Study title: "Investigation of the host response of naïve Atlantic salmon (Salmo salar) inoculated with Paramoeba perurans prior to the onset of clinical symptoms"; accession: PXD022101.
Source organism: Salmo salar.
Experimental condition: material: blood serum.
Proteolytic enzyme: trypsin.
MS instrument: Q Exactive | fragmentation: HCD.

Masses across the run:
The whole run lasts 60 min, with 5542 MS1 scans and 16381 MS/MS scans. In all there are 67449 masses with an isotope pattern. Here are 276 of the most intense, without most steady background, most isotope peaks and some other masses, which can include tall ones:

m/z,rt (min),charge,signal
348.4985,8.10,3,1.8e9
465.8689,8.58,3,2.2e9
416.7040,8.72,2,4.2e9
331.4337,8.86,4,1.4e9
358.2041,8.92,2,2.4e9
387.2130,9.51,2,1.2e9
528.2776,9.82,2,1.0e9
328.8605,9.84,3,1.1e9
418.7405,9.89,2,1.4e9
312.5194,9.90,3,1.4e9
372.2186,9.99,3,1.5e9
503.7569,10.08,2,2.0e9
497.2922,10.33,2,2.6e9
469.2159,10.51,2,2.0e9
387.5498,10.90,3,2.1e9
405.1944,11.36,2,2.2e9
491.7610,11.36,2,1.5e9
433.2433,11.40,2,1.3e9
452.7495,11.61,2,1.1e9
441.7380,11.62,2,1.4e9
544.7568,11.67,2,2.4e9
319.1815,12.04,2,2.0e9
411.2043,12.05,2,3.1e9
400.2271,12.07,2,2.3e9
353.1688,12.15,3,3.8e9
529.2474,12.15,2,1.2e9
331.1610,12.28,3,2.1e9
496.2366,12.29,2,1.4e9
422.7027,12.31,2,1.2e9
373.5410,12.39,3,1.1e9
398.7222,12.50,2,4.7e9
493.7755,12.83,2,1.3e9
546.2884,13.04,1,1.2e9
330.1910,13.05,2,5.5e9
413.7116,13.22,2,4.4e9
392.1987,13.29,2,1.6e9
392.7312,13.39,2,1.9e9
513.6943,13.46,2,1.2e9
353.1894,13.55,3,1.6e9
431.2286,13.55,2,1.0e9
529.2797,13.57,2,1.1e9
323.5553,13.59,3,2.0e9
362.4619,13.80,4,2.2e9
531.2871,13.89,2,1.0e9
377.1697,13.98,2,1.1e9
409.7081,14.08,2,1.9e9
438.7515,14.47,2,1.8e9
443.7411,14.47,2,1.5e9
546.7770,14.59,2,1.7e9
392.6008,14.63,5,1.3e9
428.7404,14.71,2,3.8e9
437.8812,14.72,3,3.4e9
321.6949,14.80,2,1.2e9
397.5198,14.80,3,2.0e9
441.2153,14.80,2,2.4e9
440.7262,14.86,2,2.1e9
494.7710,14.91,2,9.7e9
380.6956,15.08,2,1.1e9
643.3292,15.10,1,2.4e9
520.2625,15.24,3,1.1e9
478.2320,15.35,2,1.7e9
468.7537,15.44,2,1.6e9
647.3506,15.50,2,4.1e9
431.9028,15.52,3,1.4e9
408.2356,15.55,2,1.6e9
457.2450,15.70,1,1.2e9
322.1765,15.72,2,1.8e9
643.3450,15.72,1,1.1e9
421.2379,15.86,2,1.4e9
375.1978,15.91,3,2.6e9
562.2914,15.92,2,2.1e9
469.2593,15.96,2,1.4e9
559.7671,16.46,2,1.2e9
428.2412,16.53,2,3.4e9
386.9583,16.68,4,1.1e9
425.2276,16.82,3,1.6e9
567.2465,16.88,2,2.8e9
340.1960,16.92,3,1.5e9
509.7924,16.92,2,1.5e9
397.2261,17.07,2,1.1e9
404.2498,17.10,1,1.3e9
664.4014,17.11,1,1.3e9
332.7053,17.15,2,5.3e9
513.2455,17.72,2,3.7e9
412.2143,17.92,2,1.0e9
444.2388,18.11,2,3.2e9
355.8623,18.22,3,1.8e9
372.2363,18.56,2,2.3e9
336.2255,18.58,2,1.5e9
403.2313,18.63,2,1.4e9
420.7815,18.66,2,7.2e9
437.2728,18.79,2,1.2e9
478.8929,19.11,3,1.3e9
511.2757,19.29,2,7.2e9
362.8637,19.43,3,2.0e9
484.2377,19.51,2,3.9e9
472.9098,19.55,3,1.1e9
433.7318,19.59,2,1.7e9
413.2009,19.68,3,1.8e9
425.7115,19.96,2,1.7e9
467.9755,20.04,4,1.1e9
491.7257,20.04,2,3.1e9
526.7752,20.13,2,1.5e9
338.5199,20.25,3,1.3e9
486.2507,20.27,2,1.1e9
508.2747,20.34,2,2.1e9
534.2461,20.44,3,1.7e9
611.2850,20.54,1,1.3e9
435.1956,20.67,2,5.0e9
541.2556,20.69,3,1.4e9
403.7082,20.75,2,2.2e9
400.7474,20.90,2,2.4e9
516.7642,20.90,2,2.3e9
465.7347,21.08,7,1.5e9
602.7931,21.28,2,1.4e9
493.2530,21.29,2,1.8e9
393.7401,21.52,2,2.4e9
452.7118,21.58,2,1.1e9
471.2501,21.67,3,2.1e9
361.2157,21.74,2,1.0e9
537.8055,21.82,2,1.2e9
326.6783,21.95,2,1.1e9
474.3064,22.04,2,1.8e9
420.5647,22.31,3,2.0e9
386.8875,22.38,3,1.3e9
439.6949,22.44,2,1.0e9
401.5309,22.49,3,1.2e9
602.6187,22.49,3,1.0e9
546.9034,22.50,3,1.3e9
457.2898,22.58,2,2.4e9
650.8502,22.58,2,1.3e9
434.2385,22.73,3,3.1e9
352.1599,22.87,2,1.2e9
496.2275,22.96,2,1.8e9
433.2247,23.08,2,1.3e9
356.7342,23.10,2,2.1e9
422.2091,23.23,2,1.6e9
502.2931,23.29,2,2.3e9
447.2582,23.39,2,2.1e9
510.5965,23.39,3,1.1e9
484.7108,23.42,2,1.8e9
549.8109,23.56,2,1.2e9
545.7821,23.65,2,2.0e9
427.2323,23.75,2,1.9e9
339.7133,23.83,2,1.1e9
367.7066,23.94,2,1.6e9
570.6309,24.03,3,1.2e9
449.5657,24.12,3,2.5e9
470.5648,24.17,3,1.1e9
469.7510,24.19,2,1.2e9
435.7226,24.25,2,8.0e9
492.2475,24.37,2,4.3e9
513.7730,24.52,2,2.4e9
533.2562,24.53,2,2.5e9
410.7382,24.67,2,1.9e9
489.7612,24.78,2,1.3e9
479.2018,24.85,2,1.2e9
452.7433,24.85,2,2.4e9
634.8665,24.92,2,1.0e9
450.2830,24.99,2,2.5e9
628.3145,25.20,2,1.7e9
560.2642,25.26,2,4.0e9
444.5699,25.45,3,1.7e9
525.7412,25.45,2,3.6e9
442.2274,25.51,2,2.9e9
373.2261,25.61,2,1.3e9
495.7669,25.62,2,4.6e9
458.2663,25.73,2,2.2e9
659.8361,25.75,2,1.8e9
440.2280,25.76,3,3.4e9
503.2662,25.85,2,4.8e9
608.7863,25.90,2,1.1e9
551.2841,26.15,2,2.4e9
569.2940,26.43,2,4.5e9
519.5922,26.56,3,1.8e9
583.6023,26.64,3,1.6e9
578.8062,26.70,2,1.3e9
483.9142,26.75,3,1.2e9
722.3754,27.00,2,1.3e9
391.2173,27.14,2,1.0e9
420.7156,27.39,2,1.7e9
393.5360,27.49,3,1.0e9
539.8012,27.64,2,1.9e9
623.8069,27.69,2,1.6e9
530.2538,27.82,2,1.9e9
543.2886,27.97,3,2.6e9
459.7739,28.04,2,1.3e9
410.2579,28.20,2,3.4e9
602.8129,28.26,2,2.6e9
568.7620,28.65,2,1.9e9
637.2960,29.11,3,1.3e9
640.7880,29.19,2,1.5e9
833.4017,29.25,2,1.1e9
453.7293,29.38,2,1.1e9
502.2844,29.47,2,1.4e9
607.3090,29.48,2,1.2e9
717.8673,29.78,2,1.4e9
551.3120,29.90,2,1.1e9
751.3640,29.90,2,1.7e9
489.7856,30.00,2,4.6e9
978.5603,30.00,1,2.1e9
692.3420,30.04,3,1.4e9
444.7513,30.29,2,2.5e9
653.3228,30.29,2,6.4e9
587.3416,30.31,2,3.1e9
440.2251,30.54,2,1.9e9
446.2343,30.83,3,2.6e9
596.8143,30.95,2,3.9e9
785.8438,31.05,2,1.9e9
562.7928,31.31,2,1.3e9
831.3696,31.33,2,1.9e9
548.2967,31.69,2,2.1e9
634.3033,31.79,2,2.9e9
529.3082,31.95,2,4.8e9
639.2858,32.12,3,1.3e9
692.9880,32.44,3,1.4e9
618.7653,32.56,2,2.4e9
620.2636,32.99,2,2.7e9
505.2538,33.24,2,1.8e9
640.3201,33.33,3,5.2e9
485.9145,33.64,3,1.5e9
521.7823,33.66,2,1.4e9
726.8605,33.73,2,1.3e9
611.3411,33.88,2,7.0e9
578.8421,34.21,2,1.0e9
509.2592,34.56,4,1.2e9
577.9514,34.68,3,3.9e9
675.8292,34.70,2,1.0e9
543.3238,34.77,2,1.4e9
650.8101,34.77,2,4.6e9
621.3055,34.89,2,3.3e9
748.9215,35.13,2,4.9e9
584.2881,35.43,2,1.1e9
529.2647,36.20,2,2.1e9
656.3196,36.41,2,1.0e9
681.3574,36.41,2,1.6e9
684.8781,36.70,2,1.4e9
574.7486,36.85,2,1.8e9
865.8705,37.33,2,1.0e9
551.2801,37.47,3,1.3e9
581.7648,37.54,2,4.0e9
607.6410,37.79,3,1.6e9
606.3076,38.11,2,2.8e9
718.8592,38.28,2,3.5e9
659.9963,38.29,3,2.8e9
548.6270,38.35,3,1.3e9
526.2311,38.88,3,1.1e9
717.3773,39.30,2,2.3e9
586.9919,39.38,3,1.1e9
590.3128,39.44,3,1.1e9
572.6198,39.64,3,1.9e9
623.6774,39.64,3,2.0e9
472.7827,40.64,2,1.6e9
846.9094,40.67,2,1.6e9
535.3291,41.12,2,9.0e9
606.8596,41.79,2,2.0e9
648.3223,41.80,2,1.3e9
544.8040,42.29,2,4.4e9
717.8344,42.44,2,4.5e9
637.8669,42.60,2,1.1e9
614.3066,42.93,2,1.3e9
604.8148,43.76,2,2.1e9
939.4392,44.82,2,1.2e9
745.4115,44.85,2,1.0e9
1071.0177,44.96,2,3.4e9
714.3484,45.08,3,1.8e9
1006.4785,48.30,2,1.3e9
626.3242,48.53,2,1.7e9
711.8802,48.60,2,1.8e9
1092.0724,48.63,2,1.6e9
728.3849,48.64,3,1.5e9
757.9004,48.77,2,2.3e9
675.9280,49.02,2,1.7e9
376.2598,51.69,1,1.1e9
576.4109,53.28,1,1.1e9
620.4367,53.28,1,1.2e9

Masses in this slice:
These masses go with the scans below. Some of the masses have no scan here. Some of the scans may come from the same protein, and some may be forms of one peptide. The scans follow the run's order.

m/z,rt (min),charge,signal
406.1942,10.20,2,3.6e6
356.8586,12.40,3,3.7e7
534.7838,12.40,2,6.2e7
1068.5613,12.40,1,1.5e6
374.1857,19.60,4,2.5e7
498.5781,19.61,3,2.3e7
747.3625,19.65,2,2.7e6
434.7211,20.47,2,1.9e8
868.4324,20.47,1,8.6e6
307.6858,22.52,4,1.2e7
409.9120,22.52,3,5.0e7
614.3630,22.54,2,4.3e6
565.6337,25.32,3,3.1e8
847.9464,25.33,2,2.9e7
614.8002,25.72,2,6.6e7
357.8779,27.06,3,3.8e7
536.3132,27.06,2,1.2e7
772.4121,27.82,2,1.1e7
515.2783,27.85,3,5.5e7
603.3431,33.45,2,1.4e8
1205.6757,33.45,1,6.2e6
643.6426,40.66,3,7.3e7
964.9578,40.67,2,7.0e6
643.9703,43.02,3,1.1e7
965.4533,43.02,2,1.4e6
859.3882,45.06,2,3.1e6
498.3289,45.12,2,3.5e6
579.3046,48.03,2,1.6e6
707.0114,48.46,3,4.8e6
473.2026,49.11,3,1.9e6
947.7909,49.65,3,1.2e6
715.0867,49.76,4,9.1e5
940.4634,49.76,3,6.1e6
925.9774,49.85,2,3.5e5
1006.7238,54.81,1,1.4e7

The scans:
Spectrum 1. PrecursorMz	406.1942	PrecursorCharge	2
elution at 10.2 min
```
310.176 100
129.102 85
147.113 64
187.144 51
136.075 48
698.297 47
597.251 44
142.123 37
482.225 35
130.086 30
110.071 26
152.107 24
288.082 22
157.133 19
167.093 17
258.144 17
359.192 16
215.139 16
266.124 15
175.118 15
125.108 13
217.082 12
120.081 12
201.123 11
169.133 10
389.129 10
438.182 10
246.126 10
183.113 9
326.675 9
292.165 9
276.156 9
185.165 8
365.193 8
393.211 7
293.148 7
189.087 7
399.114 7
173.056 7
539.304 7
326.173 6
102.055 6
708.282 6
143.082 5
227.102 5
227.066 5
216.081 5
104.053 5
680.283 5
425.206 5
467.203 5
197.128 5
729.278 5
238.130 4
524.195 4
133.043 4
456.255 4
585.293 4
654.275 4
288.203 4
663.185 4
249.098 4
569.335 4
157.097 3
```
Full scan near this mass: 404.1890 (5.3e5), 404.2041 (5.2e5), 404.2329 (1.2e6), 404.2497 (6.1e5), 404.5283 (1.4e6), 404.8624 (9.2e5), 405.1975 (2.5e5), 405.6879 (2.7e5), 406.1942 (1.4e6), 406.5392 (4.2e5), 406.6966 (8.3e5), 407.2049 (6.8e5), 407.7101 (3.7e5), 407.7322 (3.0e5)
Proposed sequence: LTDGDYK [very high, 99%]
Source protein: Vitamin K-dependent protein S isoform X1 (LOC106612582, A0A1S3SYC9)
Fragment annotation:
ion	m/z
y1	147.113
y2	310.176
y3	425.206
y4	482.225
y5	597.251
y6	698.297
b2	215.139
y1-H2O	129.102
y1-NH3	130.086
y2-H2O	292.165
y2-NH3	293.148
y6-H2O	680.283
b2-H2O	197.128
a2	187.144
DG internal	173.056
TD-CO internal	189.087
TD internal	217.082
DGD internal	288.082
TDGD internal	389.129
imm(Y)	136.075

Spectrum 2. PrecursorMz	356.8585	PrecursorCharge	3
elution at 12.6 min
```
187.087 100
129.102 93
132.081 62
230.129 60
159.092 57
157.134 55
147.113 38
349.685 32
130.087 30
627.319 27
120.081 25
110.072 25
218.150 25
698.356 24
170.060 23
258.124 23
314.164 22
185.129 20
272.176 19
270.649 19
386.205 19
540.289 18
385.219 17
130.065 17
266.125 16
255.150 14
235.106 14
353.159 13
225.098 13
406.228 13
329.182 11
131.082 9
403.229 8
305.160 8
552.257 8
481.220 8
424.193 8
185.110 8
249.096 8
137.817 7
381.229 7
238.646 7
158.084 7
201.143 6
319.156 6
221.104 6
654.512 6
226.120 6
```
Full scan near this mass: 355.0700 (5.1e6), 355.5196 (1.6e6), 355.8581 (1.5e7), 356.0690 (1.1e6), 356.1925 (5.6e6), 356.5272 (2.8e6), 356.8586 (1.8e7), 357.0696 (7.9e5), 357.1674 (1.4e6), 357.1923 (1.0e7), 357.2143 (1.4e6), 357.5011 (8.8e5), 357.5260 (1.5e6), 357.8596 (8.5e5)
Proposed sequence: AWLASHQQK [very high, 99%]
Source protein: a variant or close relative of Alpha-2-macroglobulin isoform X1 (LOC106612540, A0ABM3FAX4)
Fragment annotation:
ion	m/z
y1	147.113
y3	403.229
y4	540.289
y4²⁺	270.649
y5	627.319
y5²⁺	314.164
y6	698.356
y6²⁺	349.685
y7²⁺	406.228
b2	258.124
y1-H2O	129.102
y1-NH3	130.087
y3-H2O	385.219
y3-NH3	386.205
y5-H2O²⁺	305.160
a2	230.129
SHQ internal	353.159
ASHQ internal	424.193
imm(H)	110.072
imm(W)	159.092

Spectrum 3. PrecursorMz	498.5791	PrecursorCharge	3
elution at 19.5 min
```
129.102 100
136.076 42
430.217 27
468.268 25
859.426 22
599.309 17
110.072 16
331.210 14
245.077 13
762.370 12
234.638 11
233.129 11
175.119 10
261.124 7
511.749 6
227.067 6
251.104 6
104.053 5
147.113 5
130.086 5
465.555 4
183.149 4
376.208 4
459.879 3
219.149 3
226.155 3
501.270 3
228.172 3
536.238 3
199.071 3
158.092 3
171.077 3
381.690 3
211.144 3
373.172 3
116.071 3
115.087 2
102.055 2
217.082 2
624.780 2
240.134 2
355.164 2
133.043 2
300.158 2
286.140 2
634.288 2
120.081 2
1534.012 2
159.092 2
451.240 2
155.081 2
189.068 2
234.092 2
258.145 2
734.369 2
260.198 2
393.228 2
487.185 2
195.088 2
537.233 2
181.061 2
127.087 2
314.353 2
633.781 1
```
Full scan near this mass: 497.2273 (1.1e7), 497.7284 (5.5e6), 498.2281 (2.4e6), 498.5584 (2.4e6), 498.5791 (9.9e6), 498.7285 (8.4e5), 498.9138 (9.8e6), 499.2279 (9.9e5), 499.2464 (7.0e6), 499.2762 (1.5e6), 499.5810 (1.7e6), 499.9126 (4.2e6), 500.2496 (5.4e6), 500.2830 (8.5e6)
Proposed sequence: VKEDYPYMHGVR [very high, 98%]
Source protein: a variant or close relative of Alpha-2-macroglobulin isoform X1 (LOC106612540, A0ABM3FAX4)
Fragment annotation:
ion	m/z
y1	175.119
y3	331.210
y4	468.268
y4²⁺	234.638
y5	599.309
y5²⁺	300.158
y6	762.370
y6²⁺	381.690
y7	859.426
y7²⁺	430.217
y8²⁺	511.749
y10²⁺	633.781
y11³⁺	465.555
b2	228.172
y1-NH3	158.092
y4-NH3	451.240
y10-H2O²⁺	624.780
b2-NH3	211.144
HG internal	195.088
ED-CO internal	217.082
ED-H2O internal	227.067
YP-CO internal	233.129
KE-H2O internal	240.134
ED internal	245.077
KE internal	258.145
YP internal	261.124
KED-H2O internal	355.164
KED internal	373.172
KEDY internal	536.238
imm(E)	102.055
imm(M)	104.053
imm(H)	110.072
imm(Y)	136.076
y10²⁺ 13C	634.288

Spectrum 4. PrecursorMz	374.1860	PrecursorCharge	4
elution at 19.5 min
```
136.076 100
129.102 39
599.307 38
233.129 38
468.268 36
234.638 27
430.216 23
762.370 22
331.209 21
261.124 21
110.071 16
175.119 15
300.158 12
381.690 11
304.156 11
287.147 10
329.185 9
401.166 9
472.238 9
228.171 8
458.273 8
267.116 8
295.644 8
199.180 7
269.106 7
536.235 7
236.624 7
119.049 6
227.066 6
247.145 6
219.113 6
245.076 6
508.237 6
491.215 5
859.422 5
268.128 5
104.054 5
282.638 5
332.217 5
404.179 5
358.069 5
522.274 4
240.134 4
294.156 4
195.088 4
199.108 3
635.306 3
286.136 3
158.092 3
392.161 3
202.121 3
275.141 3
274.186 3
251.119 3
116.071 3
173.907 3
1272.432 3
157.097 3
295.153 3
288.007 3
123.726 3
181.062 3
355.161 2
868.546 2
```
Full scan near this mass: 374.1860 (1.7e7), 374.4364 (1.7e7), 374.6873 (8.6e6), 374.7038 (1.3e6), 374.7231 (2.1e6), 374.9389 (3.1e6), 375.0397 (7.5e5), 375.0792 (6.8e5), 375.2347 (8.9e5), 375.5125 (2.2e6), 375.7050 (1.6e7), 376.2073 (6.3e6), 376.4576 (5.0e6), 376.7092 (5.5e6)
The same neutral mass as scan 3, at another charge and at about the same time. The peaks in common include scan 3's y4, y4²⁺, y5, y5²⁺, y6, y6²⁺, y7 and y7²⁺.
Proposed sequence: VKEDYPYMHGVR [very high, 99%]
Source protein: a variant or close relative of Alpha-2-macroglobulin isoform X1 (LOC106612540, A0ABM3FAX4)
Fragment annotation:
ion	m/z
y1	175.119
y2	274.186
y3	331.209
y4	468.268
y4²⁺	234.638
y5	599.307
y5²⁺	300.158
y6	762.370
y6²⁺	381.690
y7	859.422
y7²⁺	430.216
y7³⁺	287.147
b2	228.171
b4	472.238
b4²⁺	236.624
b5	635.306
y1-NH3	158.092
GV-CO internal	129.102
GV internal	157.097
HG internal	195.088
ED-H2O internal	227.066
YP-CO internal	233.129
ED internal	245.076
YP internal	261.124
MH internal	269.106
HGV internal	294.156
KEDY internal	536.235
imm(M)	104.054
imm(H)	110.071
imm(Y)	136.076

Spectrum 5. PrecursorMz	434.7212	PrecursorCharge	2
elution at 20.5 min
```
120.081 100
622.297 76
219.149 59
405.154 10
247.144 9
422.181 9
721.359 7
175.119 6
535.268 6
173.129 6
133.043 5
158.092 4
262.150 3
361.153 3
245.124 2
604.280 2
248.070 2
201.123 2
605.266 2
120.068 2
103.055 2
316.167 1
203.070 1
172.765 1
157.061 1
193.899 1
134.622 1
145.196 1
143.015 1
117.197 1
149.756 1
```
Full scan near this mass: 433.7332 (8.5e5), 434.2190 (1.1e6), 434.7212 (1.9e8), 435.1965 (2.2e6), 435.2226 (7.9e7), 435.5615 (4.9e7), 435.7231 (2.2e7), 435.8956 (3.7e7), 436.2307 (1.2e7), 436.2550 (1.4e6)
Proposed sequence: FVSIC[+57.0215]SR [very high, 99%]
Source protein: Ladderlectin (LOC106590962, A0ABM3EDF1)
Fragment annotation:
ion	m/z
y1	175.119
y2	262.150
y3	422.181
y4	535.268
y5	622.297
y6	721.359
b2	247.144
y1-NH3	158.092
y2-NH3	245.124
y3-NH3	405.154
y5-H2O	604.280
y5-NH3	605.266
b3-H2O	316.167
a2	219.149
SI-CO internal	173.129
SI internal	201.123
C[+57.0215]S internal	248.070
SIC[+57.0215] internal	361.153
imm(F)	120.081
imm(C(cam))	133.043

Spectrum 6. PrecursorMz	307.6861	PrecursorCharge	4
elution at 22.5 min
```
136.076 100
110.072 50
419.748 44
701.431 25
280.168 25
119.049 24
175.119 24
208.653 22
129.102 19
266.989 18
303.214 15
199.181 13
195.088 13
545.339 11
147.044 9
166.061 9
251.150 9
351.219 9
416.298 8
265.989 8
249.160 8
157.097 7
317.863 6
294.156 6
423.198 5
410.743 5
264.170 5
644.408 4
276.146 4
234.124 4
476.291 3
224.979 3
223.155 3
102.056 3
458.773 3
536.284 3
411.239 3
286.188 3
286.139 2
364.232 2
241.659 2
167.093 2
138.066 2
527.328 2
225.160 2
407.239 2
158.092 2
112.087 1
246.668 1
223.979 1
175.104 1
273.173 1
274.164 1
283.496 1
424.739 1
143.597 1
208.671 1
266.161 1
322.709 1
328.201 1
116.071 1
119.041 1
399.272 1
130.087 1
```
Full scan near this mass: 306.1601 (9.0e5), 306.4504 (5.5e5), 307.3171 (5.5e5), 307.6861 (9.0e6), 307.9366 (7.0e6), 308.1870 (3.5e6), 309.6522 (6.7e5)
Proposed sequence: YIIHGVELKR [very high, 99%]
Source protein: Alpha-2-macroglobulin isoform X1 (LOC106612540, A0ABM3FAX4)
Fragment annotation:
ion	m/z
y1	175.119
y2	303.214
y3	416.298
y3²⁺	208.653
y4	545.339
y4²⁺	273.173
y5	644.408
y5²⁺	322.709
y6	701.431
y6²⁺	351.219
y7²⁺	419.748
y7³⁺	280.168
y8²⁺	476.291
y8³⁺	317.863
y1-NH3	158.092
y2-NH3	286.188
y2-NH3²⁺	143.597
y3-NH3	399.272
y4-H2O	527.328
y4-H2O²⁺	264.170
y7-H2O²⁺	410.743
y7-NH3²⁺	411.239
a2	249.160
GV-CO internal	129.102
GV internal	157.097
HG-CO internal	167.093
HG internal	195.088
IH-CO internal	223.155
IH internal	251.150
GVE internal	286.139
HGV internal	294.156
IIH internal	364.232
IHGV internal	407.239
HGVE internal	423.198
imm(E)	102.056
imm(H)	110.072
imm(R-NH3)	112.087
imm(Y)	136.076

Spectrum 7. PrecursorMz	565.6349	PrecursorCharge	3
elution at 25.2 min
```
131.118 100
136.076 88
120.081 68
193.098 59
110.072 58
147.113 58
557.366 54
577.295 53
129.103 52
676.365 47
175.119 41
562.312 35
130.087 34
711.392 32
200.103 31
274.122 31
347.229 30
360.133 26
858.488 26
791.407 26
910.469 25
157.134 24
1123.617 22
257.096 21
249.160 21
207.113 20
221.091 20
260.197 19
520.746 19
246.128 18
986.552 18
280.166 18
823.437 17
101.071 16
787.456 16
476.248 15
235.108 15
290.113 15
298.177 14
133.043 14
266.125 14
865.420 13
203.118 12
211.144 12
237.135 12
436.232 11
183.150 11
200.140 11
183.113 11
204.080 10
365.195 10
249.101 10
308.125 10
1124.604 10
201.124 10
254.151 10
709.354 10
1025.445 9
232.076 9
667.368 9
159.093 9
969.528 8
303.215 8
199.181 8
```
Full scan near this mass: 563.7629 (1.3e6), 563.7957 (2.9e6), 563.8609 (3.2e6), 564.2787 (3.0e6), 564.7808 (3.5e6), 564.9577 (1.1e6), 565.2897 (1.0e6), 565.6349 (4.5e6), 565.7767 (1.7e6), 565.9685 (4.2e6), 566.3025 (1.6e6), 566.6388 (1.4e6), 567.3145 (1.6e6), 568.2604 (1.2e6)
Proposed sequence: LC[+57.0215]AQVHQATEPLSLK [very high, 99%]
Source protein: Alpha-2-macroglobulin isoform X1 (LOC106612540, A0ABM3FAX4)
Fragment annotation:
ion	m/z
y1	147.113
y2	260.197
y3	347.229
y5	557.366
y7	787.456
y8	858.488
y9	986.552
y10	1123.617
y10²⁺	562.312
y13²⁺	711.392
y14²⁺	791.407
b2	274.122
y1-H2O	129.103
y1-NH3	130.087
y9-NH3	969.528
a2	246.128
PLS-H2O internal	280.166
PLS internal	298.177
C[+57.0215]AQ internal	360.133
QVH internal	365.195
AQVH internal	436.232
imm(Q)	101.071
imm(H)	110.072
imm(C(cam))	133.043

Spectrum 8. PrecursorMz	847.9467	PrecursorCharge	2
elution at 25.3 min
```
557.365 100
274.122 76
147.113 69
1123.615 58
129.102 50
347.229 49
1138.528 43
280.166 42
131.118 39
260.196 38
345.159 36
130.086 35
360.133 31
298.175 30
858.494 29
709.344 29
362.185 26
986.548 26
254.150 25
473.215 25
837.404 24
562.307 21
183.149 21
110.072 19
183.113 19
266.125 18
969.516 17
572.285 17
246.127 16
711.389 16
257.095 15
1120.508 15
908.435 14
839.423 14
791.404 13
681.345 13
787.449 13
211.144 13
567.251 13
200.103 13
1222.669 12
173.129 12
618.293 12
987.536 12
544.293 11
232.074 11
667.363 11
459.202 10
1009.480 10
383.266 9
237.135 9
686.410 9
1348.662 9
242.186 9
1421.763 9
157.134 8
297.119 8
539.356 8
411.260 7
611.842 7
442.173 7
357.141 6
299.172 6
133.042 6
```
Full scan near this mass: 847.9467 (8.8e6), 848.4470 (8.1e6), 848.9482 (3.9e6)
Same neutral mass as scan 7, in a different charge state and at about the same time. Recurring here: scan 7's y5, y7, y8, y9, y10, y10²⁺, y13²⁺ and y14²⁺.
Proposed sequence: LC[+57.0215]AQVHQATEPLSLK [very high, 99%]
Source protein: Alpha-2-macroglobulin isoform X1 (LOC106612540, A0ABM3FAX4)
Fragment annotation:
ion	m/z
y1	147.113
y2	260.196
y3	347.229
y5	557.365
y6	686.410
y7	787.449
y8	858.494
y9	986.548
y10	1123.615
y10²⁺	562.307
y11	1222.669
y11²⁺	611.842
y13	1421.763
y13²⁺	711.389
y14²⁺	791.404
b2	274.122
b3	345.159
b4	473.215
b5	572.285
b6	709.344
b7	837.404
b8	908.435
b9	1009.480
b10	1138.528
b11²⁺	618.293
b12	1348.662
y1-H2O	129.102
y1-NH3	130.086
y2-H2O	242.186
y5-H2O	539.356
y9-NH3	969.516
y12-NH3²⁺	667.363
b10-H2O	1120.508
a2	246.127
a5	544.293
a6	681.345
parent-NH3²⁺	839.423
PL-CO internal	183.149
AQ internal	200.103
PL internal	211.144
C[+57.0215]A internal	232.074
VH internal	237.135
HQ internal	266.125
PLS-H2O internal	280.166
PLS internal	298.175
AQV internal	299.172
C[+57.0215]AQ internal	360.133
PLSL internal	411.260
C[+57.0215]AQV internal	459.202
imm(H)	110.072
imm(C(cam))	133.042

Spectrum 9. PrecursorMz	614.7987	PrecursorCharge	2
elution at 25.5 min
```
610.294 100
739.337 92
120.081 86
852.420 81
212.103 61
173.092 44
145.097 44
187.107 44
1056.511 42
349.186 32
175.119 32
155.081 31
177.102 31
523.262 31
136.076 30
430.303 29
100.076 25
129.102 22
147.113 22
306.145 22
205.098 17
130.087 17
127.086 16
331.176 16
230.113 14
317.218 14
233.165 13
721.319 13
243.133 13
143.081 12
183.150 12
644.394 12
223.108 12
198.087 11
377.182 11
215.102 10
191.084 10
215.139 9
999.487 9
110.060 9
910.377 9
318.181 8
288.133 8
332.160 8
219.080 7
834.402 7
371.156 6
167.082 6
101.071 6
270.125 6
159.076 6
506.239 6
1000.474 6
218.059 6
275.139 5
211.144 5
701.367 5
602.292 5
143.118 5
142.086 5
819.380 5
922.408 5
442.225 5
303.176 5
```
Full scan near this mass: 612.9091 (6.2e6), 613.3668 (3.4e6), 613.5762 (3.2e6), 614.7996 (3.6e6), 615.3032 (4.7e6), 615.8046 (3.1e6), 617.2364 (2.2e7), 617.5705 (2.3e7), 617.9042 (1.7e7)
Proposed sequence: ATGFLESGYQR [very high, 99%]
Source protein: a variant or close relative of Alpha-2-macroglobulin isoform X1 (LOC106612540, A0ABM3FAX4)
Fragment annotation:
ion	m/z
y1	175.119
y2	303.176
y4	523.262
y5	610.294
y6	739.337
y7	852.420
y8	999.487
y9	1056.511
b2	173.092
b3	230.113
b4	377.182
y4-NH3	506.239
y6-H2O	721.319
y7-H2O	834.402
b2-H2O	155.081
b3-H2O	212.103
a2	145.097
a4	349.186
TG internal	159.076
GF-CO internal	177.102
GF internal	205.098
LE-CO internal	215.139
LE internal	243.133
TGF-H2O internal	288.133
TGF internal	306.145
GFL internal	318.181
imm(Q)	101.071
imm(F)	120.081
imm(Y)	136.076

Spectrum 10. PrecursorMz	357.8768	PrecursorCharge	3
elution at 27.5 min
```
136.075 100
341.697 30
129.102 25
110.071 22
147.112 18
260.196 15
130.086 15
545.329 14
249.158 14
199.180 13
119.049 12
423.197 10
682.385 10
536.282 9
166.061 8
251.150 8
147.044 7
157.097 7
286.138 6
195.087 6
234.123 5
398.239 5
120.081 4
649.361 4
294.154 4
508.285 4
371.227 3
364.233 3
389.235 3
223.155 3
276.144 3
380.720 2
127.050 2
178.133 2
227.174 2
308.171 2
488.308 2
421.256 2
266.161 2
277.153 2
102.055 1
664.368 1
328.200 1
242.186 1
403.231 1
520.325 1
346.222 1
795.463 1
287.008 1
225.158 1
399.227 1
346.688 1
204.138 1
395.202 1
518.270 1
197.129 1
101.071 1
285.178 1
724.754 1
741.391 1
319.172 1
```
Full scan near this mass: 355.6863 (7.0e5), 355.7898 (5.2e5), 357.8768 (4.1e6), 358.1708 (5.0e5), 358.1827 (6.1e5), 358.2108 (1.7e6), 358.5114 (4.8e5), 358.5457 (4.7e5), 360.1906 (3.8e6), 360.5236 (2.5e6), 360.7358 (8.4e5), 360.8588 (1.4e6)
Compared with scan 6, the neutral mass is about 156.11 Da lighter. Moved by the same mass: scan 6's y2 to 147.112 (y1 here), y3 to 260.196 (y2 here), y4 to 389.235 (y3 here), y5 to 488.308 (y4 here), y6 to 545.329 (y5 here).
Proposed sequence: YIIHGVELK [very high, 99%]
Source protein: Alpha-2-macroglobulin isoform X1 (LOC106612540, A0ABM3FAX4)
Fragment annotation:
ion	m/z
y1	147.112
y2	260.196
y3	389.235
y4	488.308
y5	545.329
y6	682.385
y6²⁺	341.697
y7	795.463
y7²⁺	398.239
b2	277.153
y1-H2O	129.102
y1-NH3	130.086
y2-H2O	242.186
y3-H2O	371.227
y6-H2O	664.368
a2	249.158
GV internal	157.097
HG internal	195.087
II-CO internal	199.180
IH-CO internal	223.155
II internal	227.174
IH internal	251.150
GVE internal	286.138
HGV internal	294.154
IHG internal	308.171
IIH internal	364.233
IIHG internal	421.256
HGVE internal	423.197
imm(E)	102.055
imm(H)	110.071
imm(Y)	136.075

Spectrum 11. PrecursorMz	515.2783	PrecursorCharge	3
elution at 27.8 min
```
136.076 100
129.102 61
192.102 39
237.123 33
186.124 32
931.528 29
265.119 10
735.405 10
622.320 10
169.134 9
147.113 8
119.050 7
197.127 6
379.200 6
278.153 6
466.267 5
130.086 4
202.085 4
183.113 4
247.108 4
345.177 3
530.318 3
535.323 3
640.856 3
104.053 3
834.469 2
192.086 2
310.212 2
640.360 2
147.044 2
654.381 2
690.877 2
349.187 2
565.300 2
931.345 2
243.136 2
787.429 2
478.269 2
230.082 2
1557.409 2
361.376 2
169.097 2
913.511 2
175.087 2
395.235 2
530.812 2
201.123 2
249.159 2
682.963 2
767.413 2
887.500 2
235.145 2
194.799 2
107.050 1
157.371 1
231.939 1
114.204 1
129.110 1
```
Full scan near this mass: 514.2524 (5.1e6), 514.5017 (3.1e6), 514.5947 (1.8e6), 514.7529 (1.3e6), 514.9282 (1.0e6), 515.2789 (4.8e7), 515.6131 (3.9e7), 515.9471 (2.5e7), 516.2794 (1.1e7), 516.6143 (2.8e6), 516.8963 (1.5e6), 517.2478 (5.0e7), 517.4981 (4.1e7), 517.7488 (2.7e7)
Proposed sequence: YTYGKPVLGSVTMK [very high, 99%]
Source protein: a variant or close relative of Alpha-2-macroglobulin isoform X1 (LOC106612540, A0ABM3FAX4)
Fragment annotation:
ion	m/z
y1	147.113
y2	278.153
y3	379.200
y4	478.269
y5	565.300
y6	622.320
y7	735.405
y8	834.469
y9	931.528
y9²⁺	466.267
y10²⁺	530.318
y12²⁺	640.360
y13²⁺	690.877
b2	265.119
y1-H2O	129.102
y1-NH3	130.086
y9-H2O	913.511
b2-H2O	247.108
a2	237.123
PV-CO internal	169.134
VT-H2O internal	183.113
GK internal	186.124
PV internal	197.127
VT internal	201.123
PVL internal	310.212
GSVT internal	345.177
YGK internal	349.187
imm(M)	104.053
imm(Y)	136.076
y12²⁺ 13C	640.856

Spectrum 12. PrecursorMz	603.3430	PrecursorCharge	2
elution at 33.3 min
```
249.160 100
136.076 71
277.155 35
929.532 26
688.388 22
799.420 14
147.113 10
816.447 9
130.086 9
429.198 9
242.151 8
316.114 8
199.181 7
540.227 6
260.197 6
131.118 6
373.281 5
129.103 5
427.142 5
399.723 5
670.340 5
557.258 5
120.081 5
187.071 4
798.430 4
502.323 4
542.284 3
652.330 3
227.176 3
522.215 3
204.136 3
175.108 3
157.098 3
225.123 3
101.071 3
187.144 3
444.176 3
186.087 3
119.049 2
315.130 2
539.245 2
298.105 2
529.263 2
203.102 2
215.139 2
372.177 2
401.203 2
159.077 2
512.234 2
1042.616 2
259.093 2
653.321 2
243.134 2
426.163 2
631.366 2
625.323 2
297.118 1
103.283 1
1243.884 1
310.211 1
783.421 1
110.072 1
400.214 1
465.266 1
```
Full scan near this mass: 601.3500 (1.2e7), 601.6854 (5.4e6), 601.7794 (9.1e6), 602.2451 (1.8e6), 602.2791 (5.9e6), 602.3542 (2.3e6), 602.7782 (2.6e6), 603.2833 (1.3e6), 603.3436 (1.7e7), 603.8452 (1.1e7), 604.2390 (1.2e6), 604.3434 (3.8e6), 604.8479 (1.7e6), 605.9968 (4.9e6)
Proposed sequence: YIIQGEELIK [very high, 99%]
Source protein: a variant or close relative of Alpha-2-macroglobulin isoform X1 (LOC106612540, A0ABM3FAX4)
Fragment annotation:
ion	m/z
y1	147.113
y2	260.197
y3	373.281
y4	502.323
y5	631.366
y6	688.388
y7	816.447
y8	929.532
y8²⁺	465.266
y9	1042.616
b2	277.155
y1-H2O	129.103
y1-NH3	130.086
y7-H2O	798.430
y7-NH3	799.420
y7-H2O²⁺	399.723
y7-NH3²⁺	400.214
a2	249.160
GE-CO internal	159.077
QG internal	186.087
GE internal	187.071
II-CO internal	199.181
EL-CO internal	215.139
EL-H2O internal	225.123
II internal	227.176
IQ internal	242.151
EL internal	243.134
EE internal	259.093
QGE-H2O internal	297.118
GEE-H2O internal	298.105
QGE internal	315.130
GEE internal	316.114
EEL internal	372.177
GEEL internal	429.198
QGEE internal	444.176
imm(Q)	101.071
imm(Y)	136.076

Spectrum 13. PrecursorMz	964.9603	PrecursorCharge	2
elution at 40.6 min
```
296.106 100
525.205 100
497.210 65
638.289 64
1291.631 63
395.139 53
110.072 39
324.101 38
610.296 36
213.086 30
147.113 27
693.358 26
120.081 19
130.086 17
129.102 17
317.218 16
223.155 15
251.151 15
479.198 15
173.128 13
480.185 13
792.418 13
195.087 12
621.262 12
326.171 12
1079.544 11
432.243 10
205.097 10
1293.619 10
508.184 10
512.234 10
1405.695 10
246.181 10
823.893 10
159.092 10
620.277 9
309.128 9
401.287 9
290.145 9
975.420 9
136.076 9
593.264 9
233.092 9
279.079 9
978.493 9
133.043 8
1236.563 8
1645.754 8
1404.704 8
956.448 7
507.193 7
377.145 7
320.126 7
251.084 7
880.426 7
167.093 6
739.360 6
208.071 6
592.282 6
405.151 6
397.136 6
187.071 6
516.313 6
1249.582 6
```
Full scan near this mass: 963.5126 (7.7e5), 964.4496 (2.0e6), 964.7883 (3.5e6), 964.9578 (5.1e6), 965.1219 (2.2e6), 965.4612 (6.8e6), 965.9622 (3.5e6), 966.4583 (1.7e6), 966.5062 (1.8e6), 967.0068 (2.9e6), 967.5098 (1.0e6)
Proposed sequence: DTNGHLPDTWVGGFDAVK [very high, 99%]
Source protein: Ladderlectin (LOC106590962, A0ABM3EDF1)
Fragment annotation:
ion	m/z
y1	147.113
y2	246.181
y3	317.218
y4	432.243
y7	693.358
y8	792.418
y9	978.493
y10	1079.544
y12	1291.631
y13	1404.704
b5	525.205
b6	638.289
b11	1236.563
y1-H2O	129.102
y1-NH3	130.086
b5-H2O	507.193
b5-NH3	508.184
b6-H2O	620.277
b6-NH3	621.262
a5	497.210
a6	610.296
parent-NH3²⁺	956.448
GH-CO internal	167.093
DA internal	187.071
GH internal	195.087
GF internal	205.097
PD internal	213.086
HL-CO internal	223.155
HL internal	251.151
NGH internal	309.128
GFD internal	320.126
LPD internal	326.171
GGFD internal	377.145
imm(H)	110.072
imm(F)	120.081
imm(W)	159.092
y13 13C	1405.695

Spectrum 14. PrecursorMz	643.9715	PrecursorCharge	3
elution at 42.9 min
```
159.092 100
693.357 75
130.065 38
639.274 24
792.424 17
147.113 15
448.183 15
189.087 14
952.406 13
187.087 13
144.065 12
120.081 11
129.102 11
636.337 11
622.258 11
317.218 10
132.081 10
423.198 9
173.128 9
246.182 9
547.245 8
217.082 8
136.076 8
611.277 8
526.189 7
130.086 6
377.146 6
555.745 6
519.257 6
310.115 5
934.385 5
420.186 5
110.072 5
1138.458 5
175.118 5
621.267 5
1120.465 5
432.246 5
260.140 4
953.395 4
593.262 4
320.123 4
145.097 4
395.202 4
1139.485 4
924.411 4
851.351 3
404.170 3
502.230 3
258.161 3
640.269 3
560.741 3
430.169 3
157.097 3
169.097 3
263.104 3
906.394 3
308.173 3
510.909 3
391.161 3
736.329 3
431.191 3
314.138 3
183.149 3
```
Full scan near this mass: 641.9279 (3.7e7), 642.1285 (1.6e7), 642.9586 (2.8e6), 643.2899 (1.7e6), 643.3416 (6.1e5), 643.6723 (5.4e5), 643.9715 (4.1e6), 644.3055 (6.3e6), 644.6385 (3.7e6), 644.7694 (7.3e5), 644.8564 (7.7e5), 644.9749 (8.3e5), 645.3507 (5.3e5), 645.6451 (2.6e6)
Relative to scan 13, this peptide measures about 0.99 Da heavier. Shared peaks include that scan's y1, y2, y3, y4, y7 and y8. Shifted by that mass: scan 13's b5 to 526.189, b6 to 639.274.
Proposed sequence: DTN[+0.9840]GHLPDTWVGGFDAVK [high, 95%]
Source protein: Ladderlectin (LOC106590962, A0ABM3EDF1)
Fragment annotation:
ion	m/z
y1	147.113
y2	246.182
y3	317.218
y4	432.246
y6	636.337
y7	693.357
y8	792.424
b2	217.082
b5	526.189
b6	639.274
b7	736.329
b8	851.351
b9	952.406
y1-H2O	129.102
y1-NH3	130.086
b6-H2O	621.267
b9-H2O	934.385
b10-H2O	1120.465
b10-H2O²⁺	560.741
a2	189.087
a6	611.277
a9	924.411
VG internal	157.097
FD internal	263.104
GHL internal	308.173
N[+0.9840]GH internal	310.115
GFD internal	320.123
GGFD internal	377.146
GFDA internal	391.161
N[+0.9840]GHL internal	423.198
DTWV internal	502.230
imm(H)	110.072
imm(F)	120.081
imm(W)	159.092

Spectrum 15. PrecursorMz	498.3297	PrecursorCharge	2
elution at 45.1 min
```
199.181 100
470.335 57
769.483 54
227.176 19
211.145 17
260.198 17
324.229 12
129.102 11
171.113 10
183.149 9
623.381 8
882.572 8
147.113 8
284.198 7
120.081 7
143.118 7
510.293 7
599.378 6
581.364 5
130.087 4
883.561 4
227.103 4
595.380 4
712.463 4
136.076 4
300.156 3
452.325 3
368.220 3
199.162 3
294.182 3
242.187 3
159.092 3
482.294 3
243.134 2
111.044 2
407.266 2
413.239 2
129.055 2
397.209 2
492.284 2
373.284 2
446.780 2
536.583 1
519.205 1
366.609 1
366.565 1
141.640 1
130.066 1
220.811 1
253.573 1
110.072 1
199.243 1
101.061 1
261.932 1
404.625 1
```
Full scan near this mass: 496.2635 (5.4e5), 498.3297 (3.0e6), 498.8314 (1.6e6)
Proposed sequence: LLGLEPLLK [very high, 99%]
Source protein: Ladderlectin (LOC106590962, A0ABM3EDF1)
Fragment annotation:
ion	m/z
y1	147.113
y2	260.198
y3	373.284
y4	470.335
y5	599.378
y6	712.463
y7	769.483
y8	882.572
b2	227.176
b3	284.198
b6	623.381
y1-H2O	129.102
y1-NH3	130.087
y2-H2O	242.187
y4-H2O	452.325
y5-H2O	581.364
a2	199.181
a6	595.380
LG-CO internal	143.118
LG internal	171.113
PL-CO internal	183.149
PL internal	211.145
EP internal	227.103
LE internal	243.134
GLE internal	300.156
PLL internal	324.229
GLEP internal	397.209
LGLE internal	413.239

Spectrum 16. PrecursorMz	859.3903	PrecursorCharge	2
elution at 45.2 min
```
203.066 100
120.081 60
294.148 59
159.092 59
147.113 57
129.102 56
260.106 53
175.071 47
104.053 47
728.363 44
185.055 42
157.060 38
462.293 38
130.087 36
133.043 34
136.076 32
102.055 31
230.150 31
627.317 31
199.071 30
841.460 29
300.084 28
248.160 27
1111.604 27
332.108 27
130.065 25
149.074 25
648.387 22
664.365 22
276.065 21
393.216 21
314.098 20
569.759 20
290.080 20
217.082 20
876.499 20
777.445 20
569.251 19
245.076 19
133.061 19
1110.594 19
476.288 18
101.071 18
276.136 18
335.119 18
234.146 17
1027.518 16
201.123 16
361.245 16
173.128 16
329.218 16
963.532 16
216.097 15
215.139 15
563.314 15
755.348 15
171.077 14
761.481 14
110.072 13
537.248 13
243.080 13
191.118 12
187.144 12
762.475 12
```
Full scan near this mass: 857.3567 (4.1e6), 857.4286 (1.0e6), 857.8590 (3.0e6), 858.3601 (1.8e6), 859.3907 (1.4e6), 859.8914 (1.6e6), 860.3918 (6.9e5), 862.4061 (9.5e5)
Proposed sequence: SDESGNTWLTSFVM[+15.9949]K [very high, 99%]
Source protein: a variant or close relative of Alpha-2-macroglobulin isoform X1 (LOC106612540, A0ABM3FAX4)
Fragment annotation:
ion	m/z
y1	147.113
y2	294.148
y3	393.216
y5	627.317
y6	728.363
y8	1027.518
b2	203.066
b3	332.108
y1-H2O	129.102
y1-NH3	130.087
y2-CH4SO	230.150
y2-H2O	276.136
y3-CH4SO	329.218
y4-CH4SO	476.288
y5-CH4SO	563.314
y6-CH4SO	664.365
y7-CH4SO	777.445
y8-CH4SO	963.532
b2-H2O	185.055
b3-H2O	314.098
a2	175.071
imm(E)	102.055
imm(M)	104.053
imm(F)	120.081
imm(W)	159.092

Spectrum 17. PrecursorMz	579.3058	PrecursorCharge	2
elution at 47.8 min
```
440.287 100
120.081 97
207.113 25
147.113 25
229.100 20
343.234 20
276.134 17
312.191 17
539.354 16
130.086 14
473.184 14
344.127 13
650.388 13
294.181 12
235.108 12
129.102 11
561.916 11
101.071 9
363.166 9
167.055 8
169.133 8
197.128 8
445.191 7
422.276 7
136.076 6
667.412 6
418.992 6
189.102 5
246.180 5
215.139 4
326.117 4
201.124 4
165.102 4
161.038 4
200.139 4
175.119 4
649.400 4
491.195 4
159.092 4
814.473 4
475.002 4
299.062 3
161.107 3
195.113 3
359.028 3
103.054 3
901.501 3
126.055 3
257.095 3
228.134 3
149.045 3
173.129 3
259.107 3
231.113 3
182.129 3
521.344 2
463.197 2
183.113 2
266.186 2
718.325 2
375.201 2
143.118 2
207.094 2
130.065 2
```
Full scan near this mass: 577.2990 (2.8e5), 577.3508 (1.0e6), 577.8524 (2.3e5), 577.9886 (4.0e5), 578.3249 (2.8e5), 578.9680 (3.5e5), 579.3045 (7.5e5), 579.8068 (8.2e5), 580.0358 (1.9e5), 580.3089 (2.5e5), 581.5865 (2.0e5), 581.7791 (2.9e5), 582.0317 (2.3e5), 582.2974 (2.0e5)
Proposed sequence: C[+39.9949]ISFQVPPVK [moderate, 75%]
Source protein: Alpha-2-macroglobulin isoform X1 (LOC106612540, A0ABM3FAX4), if the peptide is right
Fragment annotation:
ion	m/z
y1	147.113
y2	246.180
y3	343.234
y4	440.287
y5	539.354
y6	667.412
y7	814.473
b2	257.095
b3	344.127
b4	491.195
b6	718.325
y1-H2O	129.102
y1-NH3	130.086
y4-H2O	422.276
y6-NH3	650.388
b3-H2O	326.117
b4-H2O	473.184
a2	229.100
a4	463.197
VP-CO internal	169.133
IS-CO internal	173.129
IS-H2O internal	183.113
PP internal	195.113
VP internal	197.128
QV-CO internal	200.139
IS internal	201.124
SF-CO internal	207.113
QV internal	228.134
SF internal	235.108
FQ internal	276.134
VPP internal	294.181
SFQ internal	363.166
FQV internal	375.201
imm(Q)	101.071
imm(F)	120.081

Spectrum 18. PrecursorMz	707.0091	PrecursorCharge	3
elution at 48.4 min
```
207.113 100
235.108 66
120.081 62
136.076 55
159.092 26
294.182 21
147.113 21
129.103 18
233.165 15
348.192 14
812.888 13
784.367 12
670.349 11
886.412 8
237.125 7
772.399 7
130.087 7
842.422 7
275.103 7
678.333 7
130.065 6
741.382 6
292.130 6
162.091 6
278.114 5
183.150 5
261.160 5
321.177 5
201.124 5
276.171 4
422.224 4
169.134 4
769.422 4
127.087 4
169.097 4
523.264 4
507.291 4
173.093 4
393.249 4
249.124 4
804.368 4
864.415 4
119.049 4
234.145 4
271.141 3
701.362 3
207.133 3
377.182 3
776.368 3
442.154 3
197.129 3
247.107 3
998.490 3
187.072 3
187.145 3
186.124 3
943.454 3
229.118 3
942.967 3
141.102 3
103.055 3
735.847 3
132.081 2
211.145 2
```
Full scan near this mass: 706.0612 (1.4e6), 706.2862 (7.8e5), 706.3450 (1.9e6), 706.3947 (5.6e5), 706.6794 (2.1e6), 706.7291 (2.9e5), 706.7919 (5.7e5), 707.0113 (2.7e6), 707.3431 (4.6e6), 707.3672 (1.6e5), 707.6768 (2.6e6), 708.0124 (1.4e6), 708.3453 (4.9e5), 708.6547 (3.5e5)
Proposed sequence: SFLFGPN[+0.9840]NDKNDVYNVFK [high, 90%]; alternatively SFLFGPNN[+0.9840]DKNDVYNVFK [very low, 5%]
The doubt is over which residue is modified.
Source protein: a variant or close relative of Alpha-2-macroglobulin isoform X1 (LOC106612540, A0ABM3FAX4)
Fragment annotation for the leading candidate:
ion	m/z
y1	147.113
y2	294.182
y3	393.249
y3²⁺	197.129
y4	507.291
y5	670.349
y6	769.422
y8	998.490
y11²⁺	678.333
y12²⁺	735.847
y13²⁺	784.367
y14²⁺	812.888
y15²⁺	886.412
y16²⁺	942.967
b2	235.108
b3	348.192
y1-H2O	129.103
y1-NH3	130.087
y2-H2O	276.171
y14-NH3²⁺	804.368
a2	207.113
FL-CO internal	233.165
FL internal	261.160
YN internal	278.114
VYN internal	377.182
PN[+0.9840]ND internal	442.154
imm(F)	120.081
imm(Y)	136.076

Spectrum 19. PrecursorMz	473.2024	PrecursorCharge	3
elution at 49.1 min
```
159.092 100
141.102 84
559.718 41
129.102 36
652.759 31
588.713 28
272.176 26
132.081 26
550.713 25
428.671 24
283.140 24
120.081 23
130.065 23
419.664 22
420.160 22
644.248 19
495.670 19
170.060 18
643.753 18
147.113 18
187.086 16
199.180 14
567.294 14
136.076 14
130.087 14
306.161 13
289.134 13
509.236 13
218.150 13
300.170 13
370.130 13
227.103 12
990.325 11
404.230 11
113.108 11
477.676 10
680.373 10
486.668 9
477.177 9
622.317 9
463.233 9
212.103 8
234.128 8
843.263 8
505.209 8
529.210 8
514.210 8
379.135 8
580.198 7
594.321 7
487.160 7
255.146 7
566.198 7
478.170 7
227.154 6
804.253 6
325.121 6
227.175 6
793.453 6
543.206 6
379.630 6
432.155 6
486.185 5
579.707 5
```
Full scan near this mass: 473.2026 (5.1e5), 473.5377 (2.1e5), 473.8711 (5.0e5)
Proposed sequence: LWFDVPC[+57.0215]EWK, carrying a calcium ion in place of two protons (+37.947 Da) at an undetermined site [high, 90%]
Source protein: Ladderlectin (LOC106590962, A0ABM3EDF1)
Fragment annotation:
ion	m/z
y1	147.113
y5²⁺	379.135
y6²⁺	428.671
y7²⁺	486.185
y8²⁺	559.718
y9²⁺	652.759
b2	300.170
y1-H2O	129.102
y1-NH3	130.087
y5-H2O²⁺	370.130
y6-H2O²⁺	419.664
y6-NH3²⁺	420.160
y7-H2O²⁺	477.177
y7-NH3²⁺	477.676
y8-H2O²⁺	550.713
y9-H2O²⁺	643.753
y9-NH3²⁺	644.248
a2	272.176
imm(F)	120.081
imm(W)	159.092

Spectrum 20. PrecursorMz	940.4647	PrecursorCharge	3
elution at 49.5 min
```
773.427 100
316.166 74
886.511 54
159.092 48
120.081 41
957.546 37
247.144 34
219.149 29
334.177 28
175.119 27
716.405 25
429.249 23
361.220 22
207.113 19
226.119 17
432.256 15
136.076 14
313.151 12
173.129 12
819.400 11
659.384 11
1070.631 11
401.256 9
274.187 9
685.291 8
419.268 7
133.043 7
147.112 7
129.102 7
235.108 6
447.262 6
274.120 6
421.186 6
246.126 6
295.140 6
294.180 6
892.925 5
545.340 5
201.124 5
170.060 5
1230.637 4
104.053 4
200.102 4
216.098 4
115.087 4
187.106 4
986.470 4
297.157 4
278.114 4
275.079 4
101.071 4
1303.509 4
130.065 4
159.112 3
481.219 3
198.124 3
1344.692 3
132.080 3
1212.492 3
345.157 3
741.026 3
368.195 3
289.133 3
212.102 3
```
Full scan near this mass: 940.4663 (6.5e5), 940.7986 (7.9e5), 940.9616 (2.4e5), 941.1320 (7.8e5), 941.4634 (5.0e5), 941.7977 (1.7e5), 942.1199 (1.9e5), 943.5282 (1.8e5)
Proposed sequence: FVSIPQSWADSEQNC[+57.0215]LALGGNLASVR [very high, 99%]
Source protein: Ladderlectin (LOC106590962, A0ABM3EDF1)
Fragment annotation:
ion	m/z
y1	175.119
y2	274.187
y3	361.220
y4	432.256
y5	545.340
y6	659.384
y7	716.405
y8	773.427
y9	886.511
y10	957.546
y11	1070.631
b2	247.144
b3	334.177
b4	447.262
b3-H2O	316.166
b4-H2O	429.249
a2	219.149
a4	419.268
VS-CO internal	159.112
SI-CO internal	173.129
VS internal	187.106
PQ-CO internal	198.124
SI internal	201.124
QS internal	216.098
PQ internal	226.119
SW-CO internal	246.126
SW internal	274.120
NC[+57.0215] internal	275.079
PQS-H2O internal	295.140
PQS internal	313.151
SWA internal	345.157
PQSWAD internal	685.291
imm(Q)	101.071
imm(F)	120.081
imm(C(cam))	133.043
imm(W)	159.092

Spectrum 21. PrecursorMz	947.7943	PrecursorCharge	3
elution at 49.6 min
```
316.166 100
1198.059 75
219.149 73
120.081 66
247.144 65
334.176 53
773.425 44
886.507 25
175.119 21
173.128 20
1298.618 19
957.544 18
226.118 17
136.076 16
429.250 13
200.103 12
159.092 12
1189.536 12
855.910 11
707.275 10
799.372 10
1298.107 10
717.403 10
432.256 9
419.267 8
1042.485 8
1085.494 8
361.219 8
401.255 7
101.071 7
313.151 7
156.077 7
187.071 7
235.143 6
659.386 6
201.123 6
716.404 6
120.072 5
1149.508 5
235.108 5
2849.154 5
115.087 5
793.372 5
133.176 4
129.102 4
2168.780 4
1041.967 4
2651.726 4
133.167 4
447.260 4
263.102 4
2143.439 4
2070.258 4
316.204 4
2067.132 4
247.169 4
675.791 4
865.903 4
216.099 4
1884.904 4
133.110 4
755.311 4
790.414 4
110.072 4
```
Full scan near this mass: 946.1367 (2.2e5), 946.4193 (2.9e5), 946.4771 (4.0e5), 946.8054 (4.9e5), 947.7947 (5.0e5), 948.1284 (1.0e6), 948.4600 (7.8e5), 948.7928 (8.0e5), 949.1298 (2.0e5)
Relative to scan 20, the neutral mass is about 21.99 Da heavier. Recurring here: scan 20's y1, y3, y4, y6, y7, y8, y9 and y10.
Proposed sequence: FVSIPQSWADSEQNC[+57.0215]LALGGNLASVR with a sodium ion in place of a proton (+21.982 Da); the site is not settled [high, 90%]
Source protein: Ladderlectin (LOC106590962, A0ABM3EDF1)
Fragment annotation:
ion	m/z
y1	175.119
y3	361.219
y4	432.256
y6	659.386
y7	716.404
y8	773.425
y9	886.507
y10	957.544
y16²⁺	855.910
y19²⁺	1041.967
y20²⁺	1085.494
y22²⁺	1198.059
y24²⁺	1298.107
b2	247.144
b3	334.176
b4	447.260
y22-NH3²⁺	1189.536
b3-H2O	316.166
b4-H2O	429.250
a2	219.149
a4	419.267
SI-CO internal	173.128
AD internal	187.071
SI internal	201.123
QS internal	216.099
PQ internal	226.118
PQS internal	313.151
imm(Q)	101.071
imm(F)	120.081
imm(W)	159.092
y24²⁺ 13C	1298.618

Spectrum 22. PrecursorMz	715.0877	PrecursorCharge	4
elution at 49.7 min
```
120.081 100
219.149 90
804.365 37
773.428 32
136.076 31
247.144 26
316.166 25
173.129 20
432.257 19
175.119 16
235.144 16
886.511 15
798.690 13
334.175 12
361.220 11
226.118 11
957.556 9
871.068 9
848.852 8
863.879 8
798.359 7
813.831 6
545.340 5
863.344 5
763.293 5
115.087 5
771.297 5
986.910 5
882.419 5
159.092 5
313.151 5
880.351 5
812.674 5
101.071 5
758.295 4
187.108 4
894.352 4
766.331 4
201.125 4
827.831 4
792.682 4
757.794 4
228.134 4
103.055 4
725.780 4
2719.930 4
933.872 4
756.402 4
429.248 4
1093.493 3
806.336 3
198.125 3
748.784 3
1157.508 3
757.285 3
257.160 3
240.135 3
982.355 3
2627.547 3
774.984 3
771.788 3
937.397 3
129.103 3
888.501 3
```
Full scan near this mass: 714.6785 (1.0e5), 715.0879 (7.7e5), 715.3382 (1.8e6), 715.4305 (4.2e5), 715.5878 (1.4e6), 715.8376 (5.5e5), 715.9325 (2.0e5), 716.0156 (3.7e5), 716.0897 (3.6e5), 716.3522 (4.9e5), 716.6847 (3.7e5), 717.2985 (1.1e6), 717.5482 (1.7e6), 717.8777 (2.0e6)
Proposed sequence: FVSIPQSWADSEQNC[+57.0215]LALGGNLASVR plus a calcium ion in place of two protons (+37.947 Da), site not determined [low, 40%]
Source protein: Ladderlectin (LOC106590962, A0ABM3EDF1), if the peptide is right
Fragment annotation:
ion	m/z
y1	175.119
y3	361.220
y4	432.257
y5	545.340
y8	773.428
y9	886.511
y10	957.556
y20²⁺	1093.493
y21²⁺	1157.508
b2	247.144
b3	334.175
y2-NH3	257.160
y8-NH3	756.402
b3-H2O	316.166
b4-H2O	429.248
a2	219.149
SI-CO internal	173.129
VS internal	187.108
PQ-CO internal	198.125
SI internal	201.125
PQ internal	226.118
NL internal	228.134
PQS internal	313.151
imm(Q)	101.071
imm(F)	120.081
imm(W)	159.092

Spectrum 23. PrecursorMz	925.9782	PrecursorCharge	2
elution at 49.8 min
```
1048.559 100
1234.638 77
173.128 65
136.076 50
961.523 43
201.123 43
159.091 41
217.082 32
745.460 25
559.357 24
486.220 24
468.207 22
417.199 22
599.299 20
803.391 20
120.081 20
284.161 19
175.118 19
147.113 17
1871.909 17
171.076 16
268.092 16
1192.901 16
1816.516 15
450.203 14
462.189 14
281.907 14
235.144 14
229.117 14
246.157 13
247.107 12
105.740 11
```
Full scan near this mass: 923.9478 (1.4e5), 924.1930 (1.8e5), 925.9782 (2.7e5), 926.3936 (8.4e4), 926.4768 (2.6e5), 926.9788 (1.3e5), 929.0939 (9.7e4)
Proposed sequence: SLDTSLWSSESVSLLAR [very high, 99%]
Source protein: a variant or close relative of Alpha-2-macroglobulin isoform X1 (LOC106612540, A0ABM3FAX4)
Fragment annotation:
ion	m/z
y1	175.118
y2	246.157
y5	559.357
y7	745.460
y9	961.523
y10	1048.559
y11	1234.638
b2	201.123
b4	417.199
b7	803.391
b5-H2O	486.220
b6-H2O	599.299
a2	173.128
DT internal	217.082
LD internal	229.117
imm(W)	159.091

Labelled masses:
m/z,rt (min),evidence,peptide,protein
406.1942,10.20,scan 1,LTDGDYK,Vitamin K-dependent protein S isoform X1 (A0A1S3SYC9)
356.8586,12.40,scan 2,AWLASHQQK,a variant or close relative of Alpha-2-macroglobulin isoform X1 (A0ABM3FAX4)
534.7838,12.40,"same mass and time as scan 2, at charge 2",AWLASHQQK,a variant or close relative of Alpha-2-macroglobulin isoform X1 (A0ABM3FAX4)
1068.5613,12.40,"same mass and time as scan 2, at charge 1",AWLASHQQK,a variant or close relative of Alpha-2-macroglobulin isoform X1 (A0ABM3FAX4)
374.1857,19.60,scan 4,VKEDYPYMHGVR,a variant or close relative of Alpha-2-macroglobulin isoform X1 (A0ABM3FAX4)
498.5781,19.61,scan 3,VKEDYPYMHGVR,a variant or close relative of Alpha-2-macroglobulin isoform X1 (A0ABM3FAX4)
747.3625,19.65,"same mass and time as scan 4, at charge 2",VKEDYPYMHGVR,a variant or close relative of Alpha-2-macroglobulin isoform X1 (A0ABM3FAX4)
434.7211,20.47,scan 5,FVSIC[+57.0215]SR,Ladderlectin (A0ABM3EDF1)
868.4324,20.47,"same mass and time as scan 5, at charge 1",FVSIC[+57.0215]SR,Ladderlectin (A0ABM3EDF1)
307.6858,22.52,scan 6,YIIHGVELKR,Alpha-2-macroglobulin isoform X1 (A0ABM3FAX4)
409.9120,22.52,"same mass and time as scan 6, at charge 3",YIIHGVELKR,Alpha-2-macroglobulin isoform X1 (A0ABM3FAX4)
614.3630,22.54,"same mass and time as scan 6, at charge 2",YIIHGVELKR,Alpha-2-macroglobulin isoform X1 (A0ABM3FAX4)
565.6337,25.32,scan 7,LC[+57.0215]AQVHQATEPLSLK,Alpha-2-macroglobulin isoform X1 (A0ABM3FAX4)
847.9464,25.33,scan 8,LC[+57.0215]AQVHQATEPLSLK,Alpha-2-macroglobulin isoform X1 (A0ABM3FAX4)
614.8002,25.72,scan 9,ATGFLESGYQR,a variant or close relative of Alpha-2-macroglobulin isoform X1 (A0ABM3FAX4)
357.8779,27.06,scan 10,YIIHGVELK,Alpha-2-macroglobulin isoform X1 (A0ABM3FAX4)
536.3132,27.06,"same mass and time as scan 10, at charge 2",YIIHGVELK,Alpha-2-macroglobulin isoform X1 (A0ABM3FAX4)
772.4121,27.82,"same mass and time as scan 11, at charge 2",YTYGKPVLGSVTMK,a variant or close relative of Alpha-2-macroglobulin isoform X1 (A0ABM3FAX4)
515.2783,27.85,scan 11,YTYGKPVLGSVTMK,a variant or close relative of Alpha-2-macroglobulin isoform X1 (A0ABM3FAX4)
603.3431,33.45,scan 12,YIIQGEELIK,a variant or close relative of Alpha-2-macroglobulin isoform X1 (A0ABM3FAX4)
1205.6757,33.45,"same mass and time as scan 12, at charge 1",YIIQGEELIK,a variant or close relative of Alpha-2-macroglobulin isoform X1 (A0ABM3FAX4)
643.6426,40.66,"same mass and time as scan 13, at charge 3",DTNGHLPDTWVGGFDAVK,Ladderlectin (A0ABM3EDF1)
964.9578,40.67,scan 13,DTNGHLPDTWVGGFDAVK,Ladderlectin (A0ABM3EDF1)
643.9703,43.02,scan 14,DTN[+0.9840]GHLPDTWVGGFDAVK,Ladderlectin (A0ABM3EDF1)
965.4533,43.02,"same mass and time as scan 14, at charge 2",DTN[+0.9840]GHLPDTWVGGFDAVK,Ladderlectin (A0ABM3EDF1)
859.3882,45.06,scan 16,SDESGNTWLTSFVM[+15.9949]K,a variant or close relative of Alpha-2-macroglobulin isoform X1 (A0ABM3FAX4)
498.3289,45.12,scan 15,LLGLEPLLK,Ladderlectin (A0ABM3EDF1)
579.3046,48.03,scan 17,C[+39.9949]ISFQVPPVK (uncertain),"Alpha-2-macroglobulin isoform X1 (A0ABM3FAX4), if the peptide is right"
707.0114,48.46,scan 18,SFLFGPN[+0.9840]NDKNDVYNVFK (site uncertain),a variant or close relative of Alpha-2-macroglobulin isoform X1 (A0ABM3FAX4)
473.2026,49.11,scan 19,"LWFDVPC[+57.0215]EWK and a calcium ion in place of two protons (+37.947 Da), position not fixed by the fragments",Ladderlectin (A0ABM3EDF1)
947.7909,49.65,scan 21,"FVSIPQSWADSEQNC[+57.0215]LALGGNLASVR, carrying a sodium ion in place of a proton (+21.982 Da) at an undetermined site",Ladderlectin (A0ABM3EDF1)
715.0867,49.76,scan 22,FVSIPQSWADSEQNC[+57.0215]LALGGNLASVR + a calcium ion in place of two protons (+37.947 Da) (site open) (only a guess),"Ladderlectin (A0ABM3EDF1), if the peptide is right"
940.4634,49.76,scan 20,FVSIPQSWADSEQNC[+57.0215]LALGGNLASVR,Ladderlectin (A0ABM3EDF1)
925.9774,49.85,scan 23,SLDTSLWSSESVSLLAR,a variant or close relative of Alpha-2-macroglobulin isoform X1 (A0ABM3FAX4)
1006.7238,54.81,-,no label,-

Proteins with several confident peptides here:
- Scans 2, 3, 4, 6, 7, 8, 9, 10, 11, 12, 16, 18 and 23: 11 peptides of Alpha-2-macroglobulin isoform X1 (LOC106612540, A0ABM3FAX4) or of its close relatives. Scan 17 may belong here too.
- Scans 5, 13, 14, 15, 19, 20 and 21: 5 peptides of Ladderlectin (LOC106590962, A0ABM3EDF1). These scans cover residues 24-32, 71-96, 110-127 and 168-184 of its 186 residues. Scan 22 may belong here too.